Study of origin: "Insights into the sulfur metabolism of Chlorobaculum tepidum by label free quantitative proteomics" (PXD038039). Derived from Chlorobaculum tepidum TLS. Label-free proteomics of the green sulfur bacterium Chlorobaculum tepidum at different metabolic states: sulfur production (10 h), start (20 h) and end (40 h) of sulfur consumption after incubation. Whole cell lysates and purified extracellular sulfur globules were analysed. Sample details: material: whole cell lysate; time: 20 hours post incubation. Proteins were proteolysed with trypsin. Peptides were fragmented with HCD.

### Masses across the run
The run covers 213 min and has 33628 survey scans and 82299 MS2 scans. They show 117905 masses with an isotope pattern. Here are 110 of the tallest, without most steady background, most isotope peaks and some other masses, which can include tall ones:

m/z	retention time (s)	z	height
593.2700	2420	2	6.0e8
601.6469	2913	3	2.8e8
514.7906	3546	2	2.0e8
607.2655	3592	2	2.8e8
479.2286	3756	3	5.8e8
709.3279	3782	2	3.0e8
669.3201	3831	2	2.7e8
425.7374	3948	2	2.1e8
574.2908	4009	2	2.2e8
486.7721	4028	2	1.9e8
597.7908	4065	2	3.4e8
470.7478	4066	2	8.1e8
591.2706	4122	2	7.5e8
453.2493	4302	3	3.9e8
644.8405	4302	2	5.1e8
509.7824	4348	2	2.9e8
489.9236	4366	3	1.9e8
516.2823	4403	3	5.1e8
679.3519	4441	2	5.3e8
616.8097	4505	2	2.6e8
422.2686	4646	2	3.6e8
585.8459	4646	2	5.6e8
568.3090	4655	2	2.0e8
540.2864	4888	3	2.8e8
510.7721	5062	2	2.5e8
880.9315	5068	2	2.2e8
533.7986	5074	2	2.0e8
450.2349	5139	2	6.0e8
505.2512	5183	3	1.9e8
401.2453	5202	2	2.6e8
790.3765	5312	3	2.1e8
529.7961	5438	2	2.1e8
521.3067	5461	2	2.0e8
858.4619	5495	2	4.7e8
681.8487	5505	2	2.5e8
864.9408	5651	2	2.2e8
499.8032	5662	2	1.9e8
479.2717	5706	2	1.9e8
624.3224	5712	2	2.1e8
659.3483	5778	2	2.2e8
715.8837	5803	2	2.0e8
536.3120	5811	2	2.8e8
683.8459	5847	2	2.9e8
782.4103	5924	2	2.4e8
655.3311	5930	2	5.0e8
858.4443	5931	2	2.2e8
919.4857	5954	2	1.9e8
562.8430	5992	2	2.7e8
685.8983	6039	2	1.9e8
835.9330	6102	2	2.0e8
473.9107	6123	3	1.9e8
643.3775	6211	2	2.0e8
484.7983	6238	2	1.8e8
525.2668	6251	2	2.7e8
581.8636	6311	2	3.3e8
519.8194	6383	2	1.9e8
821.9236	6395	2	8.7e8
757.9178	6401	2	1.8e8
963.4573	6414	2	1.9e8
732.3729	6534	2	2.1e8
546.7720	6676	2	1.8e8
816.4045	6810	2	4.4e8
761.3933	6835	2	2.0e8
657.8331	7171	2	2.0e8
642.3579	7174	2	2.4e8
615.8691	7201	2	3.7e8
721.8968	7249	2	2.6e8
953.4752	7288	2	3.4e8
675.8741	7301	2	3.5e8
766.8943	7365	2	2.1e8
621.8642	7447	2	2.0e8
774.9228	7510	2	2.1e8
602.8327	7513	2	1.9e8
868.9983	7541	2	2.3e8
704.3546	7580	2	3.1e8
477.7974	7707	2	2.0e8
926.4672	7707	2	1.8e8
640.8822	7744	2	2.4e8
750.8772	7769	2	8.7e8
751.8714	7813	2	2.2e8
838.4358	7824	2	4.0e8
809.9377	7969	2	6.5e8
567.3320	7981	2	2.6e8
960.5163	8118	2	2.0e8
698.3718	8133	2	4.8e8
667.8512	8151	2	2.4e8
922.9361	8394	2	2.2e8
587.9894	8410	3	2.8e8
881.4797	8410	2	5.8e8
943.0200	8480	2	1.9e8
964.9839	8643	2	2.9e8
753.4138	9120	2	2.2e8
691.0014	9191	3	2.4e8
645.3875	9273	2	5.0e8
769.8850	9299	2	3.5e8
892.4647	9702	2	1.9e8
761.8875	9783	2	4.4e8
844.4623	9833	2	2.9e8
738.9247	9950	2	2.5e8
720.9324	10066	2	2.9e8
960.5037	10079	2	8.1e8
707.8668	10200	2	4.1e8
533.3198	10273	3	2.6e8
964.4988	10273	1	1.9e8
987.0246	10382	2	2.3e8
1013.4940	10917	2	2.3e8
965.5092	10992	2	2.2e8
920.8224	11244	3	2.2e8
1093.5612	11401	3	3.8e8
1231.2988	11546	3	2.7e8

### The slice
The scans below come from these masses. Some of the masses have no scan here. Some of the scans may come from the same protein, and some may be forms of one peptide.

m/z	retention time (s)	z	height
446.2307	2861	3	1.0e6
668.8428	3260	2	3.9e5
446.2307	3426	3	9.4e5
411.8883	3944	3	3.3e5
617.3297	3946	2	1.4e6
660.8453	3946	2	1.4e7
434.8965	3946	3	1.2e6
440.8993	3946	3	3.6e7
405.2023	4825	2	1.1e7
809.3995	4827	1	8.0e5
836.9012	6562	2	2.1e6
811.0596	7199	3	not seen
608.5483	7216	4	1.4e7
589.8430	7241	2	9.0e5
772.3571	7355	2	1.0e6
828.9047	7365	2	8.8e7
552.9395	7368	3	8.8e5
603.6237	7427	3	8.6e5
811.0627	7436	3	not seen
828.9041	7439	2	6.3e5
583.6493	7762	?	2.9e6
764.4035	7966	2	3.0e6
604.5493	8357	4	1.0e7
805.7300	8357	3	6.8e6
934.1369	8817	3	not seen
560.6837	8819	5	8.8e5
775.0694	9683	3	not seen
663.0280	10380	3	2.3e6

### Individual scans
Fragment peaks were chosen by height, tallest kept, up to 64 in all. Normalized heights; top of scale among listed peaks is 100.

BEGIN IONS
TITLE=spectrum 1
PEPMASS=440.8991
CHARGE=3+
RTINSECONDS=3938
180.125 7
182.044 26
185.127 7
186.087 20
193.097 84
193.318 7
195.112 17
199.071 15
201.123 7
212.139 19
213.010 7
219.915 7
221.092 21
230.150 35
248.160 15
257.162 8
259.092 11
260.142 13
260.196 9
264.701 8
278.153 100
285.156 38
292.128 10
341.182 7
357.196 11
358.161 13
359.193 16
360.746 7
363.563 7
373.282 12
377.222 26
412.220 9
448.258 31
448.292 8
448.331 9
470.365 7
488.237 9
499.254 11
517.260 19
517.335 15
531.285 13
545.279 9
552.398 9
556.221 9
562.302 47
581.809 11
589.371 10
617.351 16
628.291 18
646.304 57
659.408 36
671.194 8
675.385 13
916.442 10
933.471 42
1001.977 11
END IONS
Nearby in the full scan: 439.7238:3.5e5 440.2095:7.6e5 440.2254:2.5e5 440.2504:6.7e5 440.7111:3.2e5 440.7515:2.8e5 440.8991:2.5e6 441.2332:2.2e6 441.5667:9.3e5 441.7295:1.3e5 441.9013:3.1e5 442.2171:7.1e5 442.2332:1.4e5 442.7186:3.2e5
Best match: SATKEEINAVMK
Posterior probability: 99%
Alternative assignments: nothing close
From: Glyceraldehyde-3-phosphate dehydrogenase (gapA, Q8KCE2)
Fragment annotation:
260.142 y2-H2O
278.153 y2
285.156 int(NAV)
341.182 int(TKE-H2O)
359.193 int(TKE)
377.222 y3
448.258 y4
488.237 int(TKEE)
499.254 b5-H2O
517.260 b5
531.285 y9++
545.279 y5-NH3
562.302 y5
581.809 y10++
628.291 b6-H2O
646.304 b6
675.385 y6
916.442 y8-NH3
933.471 y8

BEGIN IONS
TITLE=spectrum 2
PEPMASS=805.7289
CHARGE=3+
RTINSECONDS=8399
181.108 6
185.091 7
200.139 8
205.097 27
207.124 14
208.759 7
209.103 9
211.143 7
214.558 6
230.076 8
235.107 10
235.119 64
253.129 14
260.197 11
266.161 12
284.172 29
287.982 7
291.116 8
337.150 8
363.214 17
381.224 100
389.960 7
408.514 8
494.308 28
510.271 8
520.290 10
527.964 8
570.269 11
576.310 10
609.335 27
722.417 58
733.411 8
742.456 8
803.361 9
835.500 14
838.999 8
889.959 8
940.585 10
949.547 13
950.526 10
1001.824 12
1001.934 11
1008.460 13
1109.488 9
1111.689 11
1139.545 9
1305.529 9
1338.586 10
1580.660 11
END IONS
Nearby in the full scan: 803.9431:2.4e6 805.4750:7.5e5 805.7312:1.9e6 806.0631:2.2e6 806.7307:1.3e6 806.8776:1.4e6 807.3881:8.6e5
Best match: GFMTTVHAYTNDQNILDLPHK
Posterior probability: 99%
Alternative assignments: nothing close
From: Glyceraldehyde-3-phosphate dehydrogenase (gapA, Q8KCE2)
Fragment annotation:
181.108 int(HA-CO)
205.097 b2
207.124 int(PH-CO)
209.103 int(HA)
211.143 int(LP)
230.076 int(ND)
235.107 int(AY)
235.119 int(PH)
266.161 y2-H2O
284.172 y2
363.214 y3-H2O
381.224 y3
494.308 y4
609.335 y5
722.417 y6
835.500 y7
949.547 y8
1008.460 b9
1338.586 b12

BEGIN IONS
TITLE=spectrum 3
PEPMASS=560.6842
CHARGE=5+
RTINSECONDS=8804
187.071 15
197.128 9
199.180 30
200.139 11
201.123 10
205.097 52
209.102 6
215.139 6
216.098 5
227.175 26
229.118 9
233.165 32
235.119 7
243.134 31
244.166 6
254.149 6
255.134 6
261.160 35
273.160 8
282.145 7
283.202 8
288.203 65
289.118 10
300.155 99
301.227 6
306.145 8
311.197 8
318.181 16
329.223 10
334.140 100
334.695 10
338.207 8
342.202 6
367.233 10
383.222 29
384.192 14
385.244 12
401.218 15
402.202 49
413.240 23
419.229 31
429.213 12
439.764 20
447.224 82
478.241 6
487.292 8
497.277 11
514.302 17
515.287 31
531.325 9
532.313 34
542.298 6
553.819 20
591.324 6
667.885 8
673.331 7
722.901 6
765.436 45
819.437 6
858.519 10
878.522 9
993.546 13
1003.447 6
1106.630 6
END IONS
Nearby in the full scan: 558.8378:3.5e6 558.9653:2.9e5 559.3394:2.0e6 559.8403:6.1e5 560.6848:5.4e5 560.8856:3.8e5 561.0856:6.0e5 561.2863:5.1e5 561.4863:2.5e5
Compared with scan 2, the neutral mass is about 384.22 Da heavier. Shared peaks include scan 2's b2. Shifted by that mass: that scan's y3 to 765.436 (y6 here), y4 to 878.522 (y7 here), y5 to 993.546 (y8 here), y6 to 1106.630 (y9 here).
Best match: GFMTTVHAYTNDQNILDLPHKDLR
Posterior probability: 90%
Alternative assignments: nothing close
From: Glyceraldehyde-3-phosphate dehydrogenase (gapA, Q8KCE2)
Fragment annotation:
205.097 b2
288.203 y2
334.695 y5++
342.202 int(ILD)
383.222 y6++
439.764 y7++
478.241 int(PHKD)
497.277 y8++
514.302 y4-NH3
531.325 y4
553.819 y9++
591.324 int(PHKDL)
722.901 y12-NH3++
765.436 y6
878.522 y7
993.546 y8
1106.630 y9

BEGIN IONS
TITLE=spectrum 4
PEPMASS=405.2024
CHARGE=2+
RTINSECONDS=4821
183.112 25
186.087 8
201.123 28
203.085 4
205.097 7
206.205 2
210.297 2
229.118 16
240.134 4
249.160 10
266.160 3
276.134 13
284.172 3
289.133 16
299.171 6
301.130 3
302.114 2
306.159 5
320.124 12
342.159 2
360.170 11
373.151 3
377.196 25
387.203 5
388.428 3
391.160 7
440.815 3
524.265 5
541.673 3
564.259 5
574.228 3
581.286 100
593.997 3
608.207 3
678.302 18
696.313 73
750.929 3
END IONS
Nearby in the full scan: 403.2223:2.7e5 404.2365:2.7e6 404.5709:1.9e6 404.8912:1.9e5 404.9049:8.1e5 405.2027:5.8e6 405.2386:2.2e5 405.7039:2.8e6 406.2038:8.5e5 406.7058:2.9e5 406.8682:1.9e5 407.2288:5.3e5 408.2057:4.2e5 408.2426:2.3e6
Best match: LDGFAMR
Posterior probability: 99%
Alternative assignments: nothing close
From: Glyceraldehyde-3-phosphate dehydrogenase (gapA, Q8KCE2)
Fragment annotation:
201.123 a2
203.085 int(AM)
205.097 int(GF)
229.118 b2
276.134 int(GFA)
289.133 y2-NH3
306.159 y2
320.124 int(DGF)
360.170 y3-NH3
377.196 y3
391.160 int(DGFA)
524.265 y4
564.259 y5-NH3
581.286 y5
678.302 y6-H2O
696.313 y6

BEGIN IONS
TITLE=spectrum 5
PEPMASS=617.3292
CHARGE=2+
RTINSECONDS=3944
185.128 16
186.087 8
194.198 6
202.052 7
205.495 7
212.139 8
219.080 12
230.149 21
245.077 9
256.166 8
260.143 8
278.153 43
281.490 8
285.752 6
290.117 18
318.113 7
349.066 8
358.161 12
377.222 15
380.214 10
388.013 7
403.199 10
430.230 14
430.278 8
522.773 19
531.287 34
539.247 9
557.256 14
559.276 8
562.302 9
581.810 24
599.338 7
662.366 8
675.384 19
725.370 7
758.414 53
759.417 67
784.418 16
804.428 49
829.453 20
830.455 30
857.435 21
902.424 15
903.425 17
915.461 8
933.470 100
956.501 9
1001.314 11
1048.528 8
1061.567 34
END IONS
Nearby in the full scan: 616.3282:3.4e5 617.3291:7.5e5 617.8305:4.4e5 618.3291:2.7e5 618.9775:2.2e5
Relative to scan 1, this peptide measures about 87.03 Da lighter. The two peak together, so the shorter may have broken off the longer in the ion source. The peaks in common include that scan's y2, y3, y5, y6, y8, y9++ and y10++. Moved by the same mass: that scan's b5 to 430.230 (b4 here), b6 to 559.276 (b5 here).
Best match: ATKEEINAVMK
Posterior probability: 99%
Alternative assignments: nothing close
From: Glyceraldehyde-3-phosphate dehydrogenase (gapA, Q8KCE2)
Fragment annotation:
186.087 int(NA)
212.139 int(TK-H2O)
230.149 int(TK)
260.143 y2-H2O
278.153 y2
377.222 y3
430.230 b4
522.773 y9-NH3++
531.287 y9++
559.276 b5
562.302 y5
581.810 y10++
675.384 y6
804.428 y7
857.435 b8
915.461 y8-H2O
933.470 y8
956.501 b9
1061.567 y9

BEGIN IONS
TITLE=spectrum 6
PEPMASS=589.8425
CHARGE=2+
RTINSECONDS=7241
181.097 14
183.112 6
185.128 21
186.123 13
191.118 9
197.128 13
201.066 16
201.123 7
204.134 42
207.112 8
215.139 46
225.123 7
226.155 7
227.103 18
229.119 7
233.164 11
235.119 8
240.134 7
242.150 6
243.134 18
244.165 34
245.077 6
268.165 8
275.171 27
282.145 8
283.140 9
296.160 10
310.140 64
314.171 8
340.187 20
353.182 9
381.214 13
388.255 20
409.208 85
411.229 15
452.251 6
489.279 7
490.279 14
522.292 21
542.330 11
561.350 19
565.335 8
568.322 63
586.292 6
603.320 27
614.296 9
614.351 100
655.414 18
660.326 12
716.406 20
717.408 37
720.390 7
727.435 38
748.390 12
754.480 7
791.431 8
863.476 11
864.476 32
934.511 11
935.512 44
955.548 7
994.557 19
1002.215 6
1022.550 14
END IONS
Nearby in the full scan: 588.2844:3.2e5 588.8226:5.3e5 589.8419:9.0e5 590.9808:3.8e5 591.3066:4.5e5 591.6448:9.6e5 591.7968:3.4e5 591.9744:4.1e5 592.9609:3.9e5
Best match: AIGE(-18.01)VLPELAGK
Posterior probability: 85%
Alternative assignments: something unlisted, probability 15%
From: Glyceraldehyde-3-phosphate dehydrogenase (gapA, Q8KCE2)
Fragment annotation:
185.128 b2
186.123 y2-H2O
204.134 y2
242.150 b3
275.171 y3
282.145 int(IGE(-18.01))
296.160 int(ELA-H2O)
314.171 int(ELA)
340.187 int(LPE)
353.182 b4
381.214 int(IGE(-18.01)V)
388.255 y4
452.251 b5
565.335 b6
614.351 y6
727.435 y7
791.431 b8
994.557 y10

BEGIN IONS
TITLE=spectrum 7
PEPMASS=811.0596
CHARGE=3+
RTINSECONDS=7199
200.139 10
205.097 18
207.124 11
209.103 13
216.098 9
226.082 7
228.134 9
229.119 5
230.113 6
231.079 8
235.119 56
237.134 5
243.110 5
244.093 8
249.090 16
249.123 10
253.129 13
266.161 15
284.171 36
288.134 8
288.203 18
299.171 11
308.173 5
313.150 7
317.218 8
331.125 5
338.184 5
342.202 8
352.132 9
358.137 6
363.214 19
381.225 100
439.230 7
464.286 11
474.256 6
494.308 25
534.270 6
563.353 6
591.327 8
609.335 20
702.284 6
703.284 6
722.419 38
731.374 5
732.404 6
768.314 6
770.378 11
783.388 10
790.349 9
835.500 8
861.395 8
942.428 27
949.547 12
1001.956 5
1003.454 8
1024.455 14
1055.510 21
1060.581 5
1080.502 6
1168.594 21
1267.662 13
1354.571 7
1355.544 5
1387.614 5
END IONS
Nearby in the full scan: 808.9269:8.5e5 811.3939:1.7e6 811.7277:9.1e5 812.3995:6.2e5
Against scan 2, the neutral mass is about 15.99 Da heavier. The peaks in common include that scan's b2, y2, y3, y4, y5, y6, y7 and y8. Shifted by that mass: that scan's b9 to 1024.455, b12 to 1354.571.
Best match: GFM(+15.99)TTVHAYTNDQNILDLPHK
Posterior probability: 99%
Alternative assignments: nothing close
From: Glyceraldehyde-3-phosphate dehydrogenase (gapA, Q8KCE2)
Fragment annotation:
205.097 b2
266.161 y2-H2O
284.171 y2
288.134 b3-CH4SO
308.173 int(VHA)
331.125 int(TND)
338.184 int(TVH)
342.202 int(ILD)
352.132 b3
358.137 int(NDQ)
363.214 y3-H2O
381.225 y3
439.230 int(TTVH)
494.308 y4
591.327 y5-H2O
609.335 y5
722.419 y6
790.349 b7
835.500 y7
861.395 b8
949.547 y8
1024.455 b9
1060.581 y9-NH3
1354.571 b12
Likely also present: M(+15.99)TGANYSPSQIVIIGDTEHDIR [z=3] - b2 249.090, y2 288.203, y6 770.378, y8 942.428, y9 1055.510, y10 1168.594, y11 1267.662

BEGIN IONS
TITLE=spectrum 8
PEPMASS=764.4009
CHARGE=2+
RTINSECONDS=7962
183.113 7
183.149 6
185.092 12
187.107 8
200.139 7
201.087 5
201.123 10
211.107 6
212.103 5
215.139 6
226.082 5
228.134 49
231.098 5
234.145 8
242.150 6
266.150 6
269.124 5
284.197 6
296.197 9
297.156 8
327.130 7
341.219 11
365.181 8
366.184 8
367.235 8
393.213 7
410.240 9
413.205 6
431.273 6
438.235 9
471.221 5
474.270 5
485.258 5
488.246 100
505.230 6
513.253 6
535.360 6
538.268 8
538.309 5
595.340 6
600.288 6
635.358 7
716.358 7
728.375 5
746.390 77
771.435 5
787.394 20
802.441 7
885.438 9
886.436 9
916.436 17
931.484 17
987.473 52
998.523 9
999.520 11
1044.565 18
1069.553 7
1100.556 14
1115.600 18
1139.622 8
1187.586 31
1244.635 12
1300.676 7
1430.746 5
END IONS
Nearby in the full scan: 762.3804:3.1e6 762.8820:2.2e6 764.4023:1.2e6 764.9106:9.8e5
Best match: LNISIAEAIDPSER
Posterior probability: 99%
Alternative assignments: nothing close
From: Regulator of microtubule dynamics protein 1 (CT1189, Q8KD65)
Fragment annotation:
183.113 int(IS-H2O)
185.092 int(PS)
200.139 a2
201.087 int(AE)
201.123 int(IS)
211.107 b2-NH3
228.134 b2
341.219 b3
410.240 b4-H2O
413.205 int(IDPS)
471.221 y4-NH3
488.246 y4
595.340 b6-NH3
716.358 y6
787.394 y7
916.436 y8
987.473 y9
1100.556 y10
1187.586 y11
1300.676 y12

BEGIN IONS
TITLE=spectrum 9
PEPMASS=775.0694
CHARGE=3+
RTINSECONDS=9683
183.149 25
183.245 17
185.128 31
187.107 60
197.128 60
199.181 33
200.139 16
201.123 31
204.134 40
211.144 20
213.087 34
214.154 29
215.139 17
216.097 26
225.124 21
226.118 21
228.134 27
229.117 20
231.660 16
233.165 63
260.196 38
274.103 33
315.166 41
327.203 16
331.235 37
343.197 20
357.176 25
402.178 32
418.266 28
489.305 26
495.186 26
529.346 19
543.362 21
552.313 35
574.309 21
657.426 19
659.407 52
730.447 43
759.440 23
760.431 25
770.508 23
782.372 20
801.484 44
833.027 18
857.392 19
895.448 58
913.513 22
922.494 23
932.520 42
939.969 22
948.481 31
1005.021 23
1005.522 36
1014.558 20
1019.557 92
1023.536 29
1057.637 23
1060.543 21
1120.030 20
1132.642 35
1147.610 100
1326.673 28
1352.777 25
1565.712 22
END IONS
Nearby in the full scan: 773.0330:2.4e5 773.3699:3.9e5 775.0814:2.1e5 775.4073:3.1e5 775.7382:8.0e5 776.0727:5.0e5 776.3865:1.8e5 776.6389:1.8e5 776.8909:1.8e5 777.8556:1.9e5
Best match: SVQLDENNASAHTWLAAALALK
Posterior probability: 90%
Alternative assignments: nothing close
From: Regulator of microtubule dynamics protein 1 (CT1189, Q8KD65)
Fragment annotation:
187.107 b2
260.196 y2
315.166 b3
331.235 y3
657.426 y7
770.508 y8
939.969 y18-NH3++
948.481 y18++
1005.021 y19++
1005.522 y19++ isotope
1057.637 y10
1060.543 y20-NH3++
1352.777 y13
Likely also present: FIQTGIAEANM(+15.99)ISMAAGLATIGK [z=3] - y2 204.134, y4 418.266, y5 489.305, y7 659.407, y8 730.447, y9 801.484, y10 932.520, y11 1019.557, y12 1132.642

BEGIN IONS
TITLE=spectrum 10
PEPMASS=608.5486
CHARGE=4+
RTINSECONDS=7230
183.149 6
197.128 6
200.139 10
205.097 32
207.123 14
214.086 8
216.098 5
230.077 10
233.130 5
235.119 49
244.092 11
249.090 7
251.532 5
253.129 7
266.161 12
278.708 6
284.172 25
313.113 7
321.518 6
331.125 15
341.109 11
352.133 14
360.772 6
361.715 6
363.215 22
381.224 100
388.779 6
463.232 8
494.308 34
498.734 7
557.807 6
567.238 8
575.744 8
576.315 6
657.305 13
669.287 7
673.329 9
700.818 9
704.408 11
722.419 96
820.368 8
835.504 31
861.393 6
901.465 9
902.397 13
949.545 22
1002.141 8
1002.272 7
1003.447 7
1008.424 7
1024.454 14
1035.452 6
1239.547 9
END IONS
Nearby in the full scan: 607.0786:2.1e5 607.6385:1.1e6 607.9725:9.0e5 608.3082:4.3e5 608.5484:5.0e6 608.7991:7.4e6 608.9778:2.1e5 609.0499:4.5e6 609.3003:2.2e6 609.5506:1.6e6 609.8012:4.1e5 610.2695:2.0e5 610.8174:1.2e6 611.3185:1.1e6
Same neutral mass as scan 7, in a different charge state. Recurring here: scan 7's b8, b9, y2, y3, y4, y6, y7 and y8.
Best match: GFM(+15.99)TTVHAYTNDQNILDLPHK
Posterior probability: 99%
Alternative assignments: nothing close
From: Glyceraldehyde-3-phosphate dehydrogenase (gapA, Q8KCE2)
Fragment annotation:
205.097 b2
207.123 int(PH-CO)
216.098 int(TN)
230.077 int(ND)
235.119 int(PH)
244.092 int(DQ)
249.090 int(M(+15.99)T)
266.161 y2-H2O
284.172 y2
313.113 int(TND-H2O)
331.125 int(TND)
352.133 b3
361.715 y6++
363.215 y3-H2O
381.224 y3
463.232 int(DLPH)
494.308 y4
704.408 y6-H2O
722.419 y6
835.504 y7
861.393 b8
949.545 y8
1024.454 b9
1239.547 b11

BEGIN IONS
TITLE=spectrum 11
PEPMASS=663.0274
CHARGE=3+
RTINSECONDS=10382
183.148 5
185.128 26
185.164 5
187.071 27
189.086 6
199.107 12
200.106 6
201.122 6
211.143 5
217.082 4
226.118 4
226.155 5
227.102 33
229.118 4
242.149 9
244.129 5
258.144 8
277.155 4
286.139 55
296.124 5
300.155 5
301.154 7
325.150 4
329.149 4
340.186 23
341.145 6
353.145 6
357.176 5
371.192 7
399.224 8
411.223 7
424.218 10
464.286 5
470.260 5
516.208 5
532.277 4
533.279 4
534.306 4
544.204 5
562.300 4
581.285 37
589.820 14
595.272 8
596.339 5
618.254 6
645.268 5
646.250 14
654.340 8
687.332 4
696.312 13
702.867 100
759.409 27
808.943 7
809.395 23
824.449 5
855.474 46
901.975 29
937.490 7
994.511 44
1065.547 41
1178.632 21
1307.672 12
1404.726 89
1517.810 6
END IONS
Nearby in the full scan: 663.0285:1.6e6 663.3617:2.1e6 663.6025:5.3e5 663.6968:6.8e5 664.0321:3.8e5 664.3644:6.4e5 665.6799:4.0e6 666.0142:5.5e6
Best match: AIGEVLPELAGKLDGFAMR
Posterior probability: 99%
Alternative assignments: nothing close
From: Glyceraldehyde-3-phosphate dehydrogenase (gapA, Q8KCE2)
Fragment annotation:
183.148 int(LP-CO)
185.128 b2
187.071 int(GE)
199.107 int(PE-CO)
201.122 int(EV-CO)
211.143 int(LP)
227.102 int(PE)
229.118 int(EV)
242.149 b3
286.139 int(GEV)
300.155 int(IGE)
340.186 int(LPE)
371.192 b4
399.224 int(IGEV)
411.223 int(PELA)
470.260 b5
533.279 y10++
581.285 y5
589.820 y11++
596.339 int(PELAGK)
654.340 y12++
696.312 y6
702.867 y13++
759.409 y14++
808.943 y15++
809.395 y7
901.975 y17++
937.490 y8
994.511 y9
1065.547 y10
1178.632 y11
1307.672 y12
1404.726 y13
1517.810 y14

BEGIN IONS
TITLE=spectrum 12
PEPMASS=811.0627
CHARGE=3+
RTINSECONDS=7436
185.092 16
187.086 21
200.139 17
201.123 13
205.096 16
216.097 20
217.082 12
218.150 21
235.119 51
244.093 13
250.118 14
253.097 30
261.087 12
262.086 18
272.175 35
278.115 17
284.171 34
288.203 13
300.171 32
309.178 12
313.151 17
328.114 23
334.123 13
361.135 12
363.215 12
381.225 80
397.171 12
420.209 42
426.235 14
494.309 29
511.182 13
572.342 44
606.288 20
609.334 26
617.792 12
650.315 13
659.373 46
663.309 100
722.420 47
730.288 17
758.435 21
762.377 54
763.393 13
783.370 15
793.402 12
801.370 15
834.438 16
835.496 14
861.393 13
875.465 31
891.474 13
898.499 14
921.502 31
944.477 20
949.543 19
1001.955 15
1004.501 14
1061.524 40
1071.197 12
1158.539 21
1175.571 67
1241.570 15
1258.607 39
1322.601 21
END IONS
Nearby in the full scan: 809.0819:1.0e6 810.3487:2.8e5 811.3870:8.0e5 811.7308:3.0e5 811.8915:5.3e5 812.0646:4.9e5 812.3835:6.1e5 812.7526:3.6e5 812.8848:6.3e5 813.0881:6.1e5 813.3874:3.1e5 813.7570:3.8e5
Same neutral mass as scan 10, in a different charge state, but 3 min later. The peaks in common include scan 10's b2, b8, y2, y3, y4, y6, y7 and y8.
Best match: GFM(+15.99)TTVHAYTNDQNILDLPHK
Posterior probability: 90%
Alternative assignments: nothing close
From: Glyceraldehyde-3-phosphate dehydrogenase (gapA, Q8KCE2)
Fragment annotation:
187.086 b2-H2O
205.096 b2
284.171 y2
334.123 b3-H2O
363.215 y3-H2O
381.225 y3
494.309 y4
609.334 y5
722.420 y6
835.496 y7
861.393 b8
949.543 y8
Likely also present: IWM(+15.99)NGELVGWSDAK [z=2] - y2 218.150, b2 300.171, y4 420.209, y5 606.288, y6 663.309, y7 762.377, y8 875.465, y9 1004.501, y10 1061.524, y11 1175.571, y12 1322.601

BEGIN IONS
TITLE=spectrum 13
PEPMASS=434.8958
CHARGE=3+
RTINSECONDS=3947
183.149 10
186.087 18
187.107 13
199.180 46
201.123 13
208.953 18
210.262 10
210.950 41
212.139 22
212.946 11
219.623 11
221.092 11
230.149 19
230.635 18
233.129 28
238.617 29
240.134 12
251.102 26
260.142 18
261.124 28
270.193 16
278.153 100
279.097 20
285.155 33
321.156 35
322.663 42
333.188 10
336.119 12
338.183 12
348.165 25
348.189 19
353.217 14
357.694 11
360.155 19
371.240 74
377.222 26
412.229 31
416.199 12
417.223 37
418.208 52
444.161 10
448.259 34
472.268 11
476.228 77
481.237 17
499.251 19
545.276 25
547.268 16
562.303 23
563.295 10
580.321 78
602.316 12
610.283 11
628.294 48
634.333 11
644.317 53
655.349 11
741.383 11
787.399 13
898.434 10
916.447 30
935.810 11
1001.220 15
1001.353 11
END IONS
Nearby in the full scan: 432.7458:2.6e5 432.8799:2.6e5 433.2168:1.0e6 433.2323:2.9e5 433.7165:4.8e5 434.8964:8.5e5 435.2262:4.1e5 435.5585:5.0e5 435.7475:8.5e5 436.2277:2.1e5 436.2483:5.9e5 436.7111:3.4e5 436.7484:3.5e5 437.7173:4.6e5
Best match: SAT(-18.01)KEEINAVMK
Posterior probability: 45%
Alternative assignments: SATKE(-18.01)EINAVMK, probability 25%; S(-18.01)ATKEEINAVMK, probability 20%; something unlisted, probability 10%
From: Glyceraldehyde-3-phosphate dehydrogenase (gapA, Q8KCE2)
Fragment annotation for the leading candidate:
260.142 y2-H2O
261.124 y2-NH3
278.153 y2
285.155 int(NAV)
377.222 y3
416.199 int(NAVM)
448.259 y4
481.237 b5-H2O
499.251 b5
545.276 y5-NH3
562.303 y5
610.283 b6-H2O
628.294 b6
741.383 b7
787.399 y7-NH3
916.447 y8-NH3

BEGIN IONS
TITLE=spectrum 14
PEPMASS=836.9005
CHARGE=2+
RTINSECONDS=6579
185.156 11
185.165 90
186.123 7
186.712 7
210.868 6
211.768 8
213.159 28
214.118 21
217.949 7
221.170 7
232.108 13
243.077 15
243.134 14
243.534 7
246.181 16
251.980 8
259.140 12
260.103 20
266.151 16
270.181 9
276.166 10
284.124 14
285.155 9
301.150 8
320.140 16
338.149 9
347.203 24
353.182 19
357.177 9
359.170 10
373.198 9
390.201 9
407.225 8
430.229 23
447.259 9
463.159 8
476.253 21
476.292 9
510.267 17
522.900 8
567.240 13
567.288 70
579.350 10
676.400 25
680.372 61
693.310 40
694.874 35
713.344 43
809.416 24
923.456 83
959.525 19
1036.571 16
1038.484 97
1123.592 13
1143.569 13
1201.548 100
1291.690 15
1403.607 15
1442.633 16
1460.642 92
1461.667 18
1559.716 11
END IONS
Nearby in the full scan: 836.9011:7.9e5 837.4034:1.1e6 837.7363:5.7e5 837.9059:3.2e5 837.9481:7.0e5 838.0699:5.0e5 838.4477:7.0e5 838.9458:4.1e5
Best match: IVGW(+15.99)YDNELGYATR
Posterior probability: 90%
Alternative assignments: nothing close
From: Glyceraldehyde-3-phosphate dehydrogenase (gapA, Q8KCE2)
Fragment annotation:
185.165 a2
213.159 b2
232.108 int(GW(+15.99)-CO)
243.134 int(EL)
259.140 y2-NH3
260.103 int(GW(+15.99))
270.181 b3
276.166 y2
347.203 y3
357.177 int(NEL)
359.170 int(VGW(+15.99))
510.267 y4
567.288 y5
680.372 y6
693.310 y11-H2O++
809.416 y7
923.456 y8
1038.484 y9
1201.548 y10
1442.633 y12-H2O
1460.642 y12
1559.716 y13

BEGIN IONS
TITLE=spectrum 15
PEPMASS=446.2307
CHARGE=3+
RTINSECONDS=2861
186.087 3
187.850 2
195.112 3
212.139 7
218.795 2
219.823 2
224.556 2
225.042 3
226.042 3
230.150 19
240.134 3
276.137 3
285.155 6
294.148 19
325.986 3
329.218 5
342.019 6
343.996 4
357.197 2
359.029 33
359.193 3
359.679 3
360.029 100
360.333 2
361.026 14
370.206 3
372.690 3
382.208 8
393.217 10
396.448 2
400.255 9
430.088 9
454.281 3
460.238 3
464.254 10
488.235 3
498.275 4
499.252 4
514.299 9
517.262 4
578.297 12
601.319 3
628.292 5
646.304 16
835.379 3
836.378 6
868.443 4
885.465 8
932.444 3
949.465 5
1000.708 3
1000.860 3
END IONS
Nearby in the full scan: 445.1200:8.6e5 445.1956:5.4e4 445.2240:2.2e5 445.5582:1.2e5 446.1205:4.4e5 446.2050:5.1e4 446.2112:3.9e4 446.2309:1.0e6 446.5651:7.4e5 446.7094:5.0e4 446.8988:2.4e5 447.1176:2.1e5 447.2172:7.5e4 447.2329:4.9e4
Relative to scan 1, this peptide measures about 15.99 Da heavier. The peaks in common include scan 1's b5 and b6. Moved by the same mass: scan 1's y2 to 294.148, y3 to 393.217, y4 to 464.254, y5 to 578.297, y8 to 949.465.
Best match: SATKEEINAVM(+15.99)K
Posterior probability: 99%
Alternative assignments: nothing close
From: Glyceraldehyde-3-phosphate dehydrogenase (gapA, Q8KCE2)
Fragment annotation:
230.150 y2-CH4SO
276.137 y2-H2O
285.155 int(NAV)
294.148 y2
329.218 y3-CH4SO
359.193 int(TKE)
370.206 b4-H2O
393.217 y3
400.255 y4-CH4SO
464.254 y4
488.235 int(TKEE)
499.252 b5-H2O
514.299 y5-CH4SO
517.262 b5
578.297 y5
628.292 b6-H2O
646.304 b6
885.465 y8-CH4SO
932.444 y8-NH3
949.465 y8

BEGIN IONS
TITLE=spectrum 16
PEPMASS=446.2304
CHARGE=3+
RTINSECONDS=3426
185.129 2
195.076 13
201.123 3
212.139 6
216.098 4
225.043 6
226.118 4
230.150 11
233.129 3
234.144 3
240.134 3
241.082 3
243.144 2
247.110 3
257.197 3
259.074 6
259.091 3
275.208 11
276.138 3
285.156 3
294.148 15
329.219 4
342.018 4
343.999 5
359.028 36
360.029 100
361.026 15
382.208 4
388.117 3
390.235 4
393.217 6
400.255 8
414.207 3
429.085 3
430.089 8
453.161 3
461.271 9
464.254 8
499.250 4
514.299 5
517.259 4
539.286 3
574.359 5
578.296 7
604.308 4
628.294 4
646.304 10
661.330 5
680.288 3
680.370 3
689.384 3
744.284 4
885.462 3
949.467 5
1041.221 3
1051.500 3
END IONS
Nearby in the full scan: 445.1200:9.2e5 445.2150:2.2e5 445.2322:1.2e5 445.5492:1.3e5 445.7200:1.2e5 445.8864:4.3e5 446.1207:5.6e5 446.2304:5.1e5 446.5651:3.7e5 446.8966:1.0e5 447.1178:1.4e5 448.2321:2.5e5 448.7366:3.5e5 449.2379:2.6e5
The same precursor as scan 15, but 9 min later. Recurring here: scan 15's b5, b6, y2, y3, y4, y5 and y8.
Best match: SATKEEINAVM(+15.99)K
Posterior probability: 99%
Alternative assignments: nothing close
From: Glyceraldehyde-3-phosphate dehydrogenase (gapA, Q8KCE2)
Fragment annotation:
230.150 y2-CH4SO
276.138 y2-H2O
294.148 y2
329.219 y3-CH4SO
393.217 y3
400.255 y4-CH4SO
464.254 y4
499.250 b5-H2O
514.299 y5-CH4SO
517.259 b5
539.286 y9++
578.296 y5
628.294 b6-H2O
646.304 b6
885.462 y8-CH4SO
949.467 y8
Likely also present: QM(+15.99)EELDLADKK [z=3] - y2 275.208, y3 390.235, y4 461.271, y5 574.359, y6 689.384

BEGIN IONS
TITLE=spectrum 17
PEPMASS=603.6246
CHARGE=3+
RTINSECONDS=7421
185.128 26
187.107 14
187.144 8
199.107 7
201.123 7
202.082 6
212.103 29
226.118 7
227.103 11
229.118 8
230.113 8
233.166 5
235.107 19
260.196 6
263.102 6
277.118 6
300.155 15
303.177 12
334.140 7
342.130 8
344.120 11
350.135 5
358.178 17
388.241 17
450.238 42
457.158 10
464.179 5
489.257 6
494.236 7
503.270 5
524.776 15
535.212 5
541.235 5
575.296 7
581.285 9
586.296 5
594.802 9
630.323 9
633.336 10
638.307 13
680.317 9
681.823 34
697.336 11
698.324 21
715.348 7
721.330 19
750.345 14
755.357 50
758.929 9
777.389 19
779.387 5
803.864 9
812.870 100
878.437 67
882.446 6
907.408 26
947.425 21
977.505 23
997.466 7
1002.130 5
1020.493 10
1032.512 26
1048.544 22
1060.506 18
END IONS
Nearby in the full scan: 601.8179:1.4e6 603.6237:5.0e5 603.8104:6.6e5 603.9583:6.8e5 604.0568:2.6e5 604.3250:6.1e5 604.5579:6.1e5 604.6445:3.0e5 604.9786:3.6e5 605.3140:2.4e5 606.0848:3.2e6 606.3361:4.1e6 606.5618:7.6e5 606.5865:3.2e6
Best match: AIDFSNFDALPDDGRR
Posterior probability: 99%
Alternative assignments: nothing close
From: Haem-binding domain-containing protein (CT1563, Q8KC63)
Fragment annotation:
185.128 b2
201.123 int(ID-CO)
202.082 int(SN)
229.118 int(ID)
235.107 int(FS)
263.102 int(DF)
300.155 b3
334.140 int(FDA)
350.135 int(DFS)
358.178 y6++
388.241 y3
450.238 y8++
464.179 int(DFSN)
503.270 y4
541.235 int(PDDGR)
581.285 y10++
638.307 y11++
681.823 y12++
697.336 y6-H2O
698.324 y6-NH3
715.348 y6
755.357 y13++
803.864 y14-H2O++
812.870 y14++
882.446 y8-NH3
997.466 y9-NH3

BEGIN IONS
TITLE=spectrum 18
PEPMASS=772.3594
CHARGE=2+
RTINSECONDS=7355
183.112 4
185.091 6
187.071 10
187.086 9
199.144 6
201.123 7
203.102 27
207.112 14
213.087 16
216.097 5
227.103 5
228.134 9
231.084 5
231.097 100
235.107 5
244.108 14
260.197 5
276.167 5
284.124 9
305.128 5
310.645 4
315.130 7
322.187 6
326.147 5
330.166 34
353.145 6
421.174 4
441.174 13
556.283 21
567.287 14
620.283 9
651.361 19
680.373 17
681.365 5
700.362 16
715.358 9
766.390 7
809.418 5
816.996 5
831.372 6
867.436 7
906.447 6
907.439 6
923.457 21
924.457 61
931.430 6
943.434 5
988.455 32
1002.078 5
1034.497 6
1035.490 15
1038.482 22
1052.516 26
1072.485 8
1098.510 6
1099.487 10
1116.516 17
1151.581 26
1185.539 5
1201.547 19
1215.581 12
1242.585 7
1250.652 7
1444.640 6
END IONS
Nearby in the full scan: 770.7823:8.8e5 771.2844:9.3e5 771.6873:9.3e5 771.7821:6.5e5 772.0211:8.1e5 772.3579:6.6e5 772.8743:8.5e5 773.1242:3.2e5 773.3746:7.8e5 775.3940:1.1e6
Compared with scan 14, the neutral mass is about 129.08 Da lighter. The peaks in common include that scan's y2, y5, y6, y7, y8, y9 and y10.
Best match: VGWYDNELGYATR
Posterior probability: 90%
Alternative assignments: nothing close
From: Glyceraldehyde-3-phosphate dehydrogenase (gapA, Q8KCE2)
Fragment annotation:
276.167 y2
567.287 y5
680.373 y6
809.418 y7
923.457 y8
1038.482 y9
1201.547 y10
1444.640 y12

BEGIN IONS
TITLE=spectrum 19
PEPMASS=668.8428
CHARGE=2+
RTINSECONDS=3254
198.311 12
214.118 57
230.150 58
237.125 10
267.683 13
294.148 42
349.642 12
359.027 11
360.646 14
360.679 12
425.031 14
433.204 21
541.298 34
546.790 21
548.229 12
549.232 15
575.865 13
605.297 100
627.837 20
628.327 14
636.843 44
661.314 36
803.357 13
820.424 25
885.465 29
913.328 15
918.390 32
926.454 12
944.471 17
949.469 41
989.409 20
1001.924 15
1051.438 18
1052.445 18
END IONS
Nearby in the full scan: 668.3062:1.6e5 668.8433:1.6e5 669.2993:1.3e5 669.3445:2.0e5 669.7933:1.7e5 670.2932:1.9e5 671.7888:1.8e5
Best match: SATKEEINAVM(+15.99)K
Posterior probability: 90%
Alternative assignments: nothing close
From: Glyceraldehyde-3-phosphate dehydrogenase (gapA, Q8KCE2)
Fragment annotation:
230.150 y2-CH4SO
294.148 y2
636.843 precursor-CH4SO++
820.424 y7
885.465 y8-CH4SO
926.454 b9-H2O
944.471 b9
949.469 y8

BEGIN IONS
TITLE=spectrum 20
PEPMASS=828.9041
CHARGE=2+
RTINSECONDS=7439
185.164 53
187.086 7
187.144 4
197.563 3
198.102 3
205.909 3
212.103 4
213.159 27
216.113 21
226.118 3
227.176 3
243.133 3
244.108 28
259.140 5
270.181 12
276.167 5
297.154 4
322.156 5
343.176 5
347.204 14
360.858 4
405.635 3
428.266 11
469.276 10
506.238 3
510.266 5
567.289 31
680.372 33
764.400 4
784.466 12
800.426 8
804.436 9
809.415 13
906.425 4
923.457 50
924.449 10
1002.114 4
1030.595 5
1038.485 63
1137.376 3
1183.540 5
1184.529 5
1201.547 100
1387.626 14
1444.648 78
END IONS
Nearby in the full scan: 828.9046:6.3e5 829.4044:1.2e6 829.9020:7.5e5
Relative to scan 14, the neutral mass is about 15.99 Da lighter. The peaks in common include that scan's y3, y4, y5, y6, y7, y8, y9 and y10. Moved by the same mass: that scan's y12 to 1444.648.
Best match: IVGWYDNELGYATR
Posterior probability: 99%
Alternative assignments: nothing close
From: Glyceraldehyde-3-phosphate dehydrogenase (gapA, Q8KCE2)
Fragment annotation:
185.164 a2
213.159 b2
216.113 int(GW-CO)
243.133 int(EL)
244.108 int(GW)
259.140 y2-NH3
270.181 b3
276.167 y2
343.176 int(VGW)
347.204 y3
506.238 int(VGWY)
510.266 y4
567.289 y5
680.372 y6
809.415 y7
906.425 y8-NH3
923.457 y8
1038.485 y9
1183.540 y10-H2O
1184.529 y10-NH3
1201.547 y10
1387.626 y11
1444.648 y12

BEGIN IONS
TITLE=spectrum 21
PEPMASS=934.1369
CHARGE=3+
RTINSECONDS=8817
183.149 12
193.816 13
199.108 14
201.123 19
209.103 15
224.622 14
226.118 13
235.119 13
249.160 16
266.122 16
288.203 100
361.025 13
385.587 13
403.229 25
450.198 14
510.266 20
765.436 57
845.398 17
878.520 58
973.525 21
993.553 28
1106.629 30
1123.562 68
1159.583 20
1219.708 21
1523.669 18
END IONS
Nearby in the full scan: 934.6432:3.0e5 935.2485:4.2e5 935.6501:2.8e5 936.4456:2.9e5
Best match: GFMTTVHAYTNDQNILDLPHKDLR via the M+1 peak
Posterior probability: 85%
Alternative assignments: something unlisted, probability 15%
From: Glyceraldehyde-3-phosphate dehydrogenase (gapA, Q8KCE2)
Fragment annotation:
201.123 int(TV)
209.103 int(HA)
235.119 int(PH)
288.203 y2
403.229 y3
450.198 int(AYTN)
765.436 y6
845.398 b8
878.520 y7
993.553 y8
1106.629 y9
1219.708 y10

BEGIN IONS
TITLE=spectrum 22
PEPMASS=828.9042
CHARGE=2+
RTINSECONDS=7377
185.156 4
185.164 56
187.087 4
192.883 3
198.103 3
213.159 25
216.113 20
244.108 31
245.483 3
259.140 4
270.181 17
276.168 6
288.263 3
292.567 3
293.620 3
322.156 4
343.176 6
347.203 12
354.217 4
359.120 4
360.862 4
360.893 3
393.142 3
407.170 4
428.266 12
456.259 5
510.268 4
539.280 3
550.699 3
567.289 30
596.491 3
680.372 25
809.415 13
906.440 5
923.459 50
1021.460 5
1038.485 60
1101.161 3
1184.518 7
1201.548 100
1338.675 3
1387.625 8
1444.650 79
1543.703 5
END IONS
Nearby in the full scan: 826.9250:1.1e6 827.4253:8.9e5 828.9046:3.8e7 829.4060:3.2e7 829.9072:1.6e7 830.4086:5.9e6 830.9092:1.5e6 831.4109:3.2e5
The same precursor as scan 20. Shared peaks include scan 20's y5, y6, y7, y8, y9, y10, y11 and y12.
Best match: IVGWYDNELGYATR
Posterior probability: 99%
Alternative assignments: nothing close
From: Glyceraldehyde-3-phosphate dehydrogenase (gapA, Q8KCE2)
Fragment annotation:
185.164 a2
213.159 b2
216.113 int(GW-CO)
244.108 int(GW)
259.140 y2-NH3
270.181 b3
276.168 y2
343.176 int(VGW)
347.203 y3
359.120 int(DNE)
393.142 int(YDN)
407.170 int(GWY)
428.266 a4
456.259 b4
510.268 y4
567.289 y5
680.372 y6
809.415 y7
923.459 y8
1021.460 y9-NH3
1038.485 y9
1184.518 y10-NH3
1201.548 y10
1387.625 y11
1444.650 y12

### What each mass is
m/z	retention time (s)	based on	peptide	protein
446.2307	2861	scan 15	SATKEEINAVM(+15.99)K	gapA
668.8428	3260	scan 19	SATKEEINAVM(+15.99)K	gapA
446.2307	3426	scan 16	SATKEEINAVM(+15.99)K	gapA
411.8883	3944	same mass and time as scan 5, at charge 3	ATKEEINAVMK	gapA
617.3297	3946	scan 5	ATKEEINAVMK	gapA
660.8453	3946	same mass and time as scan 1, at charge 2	SATKEEINAVMK	gapA
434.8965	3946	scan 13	SAT(-18.01)KEEINAVMK (site uncertain)	gapA
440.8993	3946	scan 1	SATKEEINAVMK	gapA
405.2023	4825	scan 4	LDGFAMR	gapA
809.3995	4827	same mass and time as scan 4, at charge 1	LDGFAMR	gapA
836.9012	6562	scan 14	IVGW(+15.99)YDNELGYATR	gapA
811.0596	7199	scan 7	GFM(+15.99)TTVHAYTNDQNILDLPHK	gapA
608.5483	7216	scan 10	GFM(+15.99)TTVHAYTNDQNILDLPHK	gapA
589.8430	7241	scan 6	AIGE(-18.01)VLPELAGK	gapA
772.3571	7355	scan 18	VGWYDNELGYATR	gapA
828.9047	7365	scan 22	IVGWYDNELGYATR	gapA
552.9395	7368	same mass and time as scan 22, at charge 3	IVGWYDNELGYATR	gapA
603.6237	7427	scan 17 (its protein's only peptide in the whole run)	AIDFSNFDALPDDGRR	Haem-binding domain-containing protein (Q8KC63) (rests on one peptide)
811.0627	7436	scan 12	GFM(+15.99)TTVHAYTNDQNILDLPHK	gapA
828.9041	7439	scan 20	IVGWYDNELGYATR	gapA
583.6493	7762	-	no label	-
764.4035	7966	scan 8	LNISIAEAIDPSER	Regulator of microtubule dynamics protein 1 (Q8KD65)
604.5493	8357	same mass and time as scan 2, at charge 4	GFMTTVHAYTNDQNILDLPHK	gapA
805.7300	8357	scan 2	GFMTTVHAYTNDQNILDLPHK	gapA
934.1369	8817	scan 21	GFMTTVHAYTNDQNILDLPHKDLR via the M+1 peak	gapA
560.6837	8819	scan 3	GFMTTVHAYTNDQNILDLPHKDLR	gapA
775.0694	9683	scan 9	SVQLDENNASAHTWLAAALALK	Regulator of microtubule dynamics protein 1 (Q8KD65)
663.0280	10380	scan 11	AIGEVLPELAGKLDGFAMR	gapA

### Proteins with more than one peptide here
- Scans 1, 2, 3, 4, 5, 6, 7, 10, 11, 12, 13, 14, 15, 16, 18, 19, 20, 21 and 22: 9 peptides of Glyceraldehyde-3-phosphate dehydrogenase (gapA, Q8KCE2). These scans cover residues 174-197, 216-234, 252-263 and 309-322 of its 334 residues.
- Scans 8 and 9: 2 peptides of Regulator of microtubule dynamics protein 1 (CT1189, Q8KD65). These scans cover residues 89-102 and 119-140 of its 282 residues.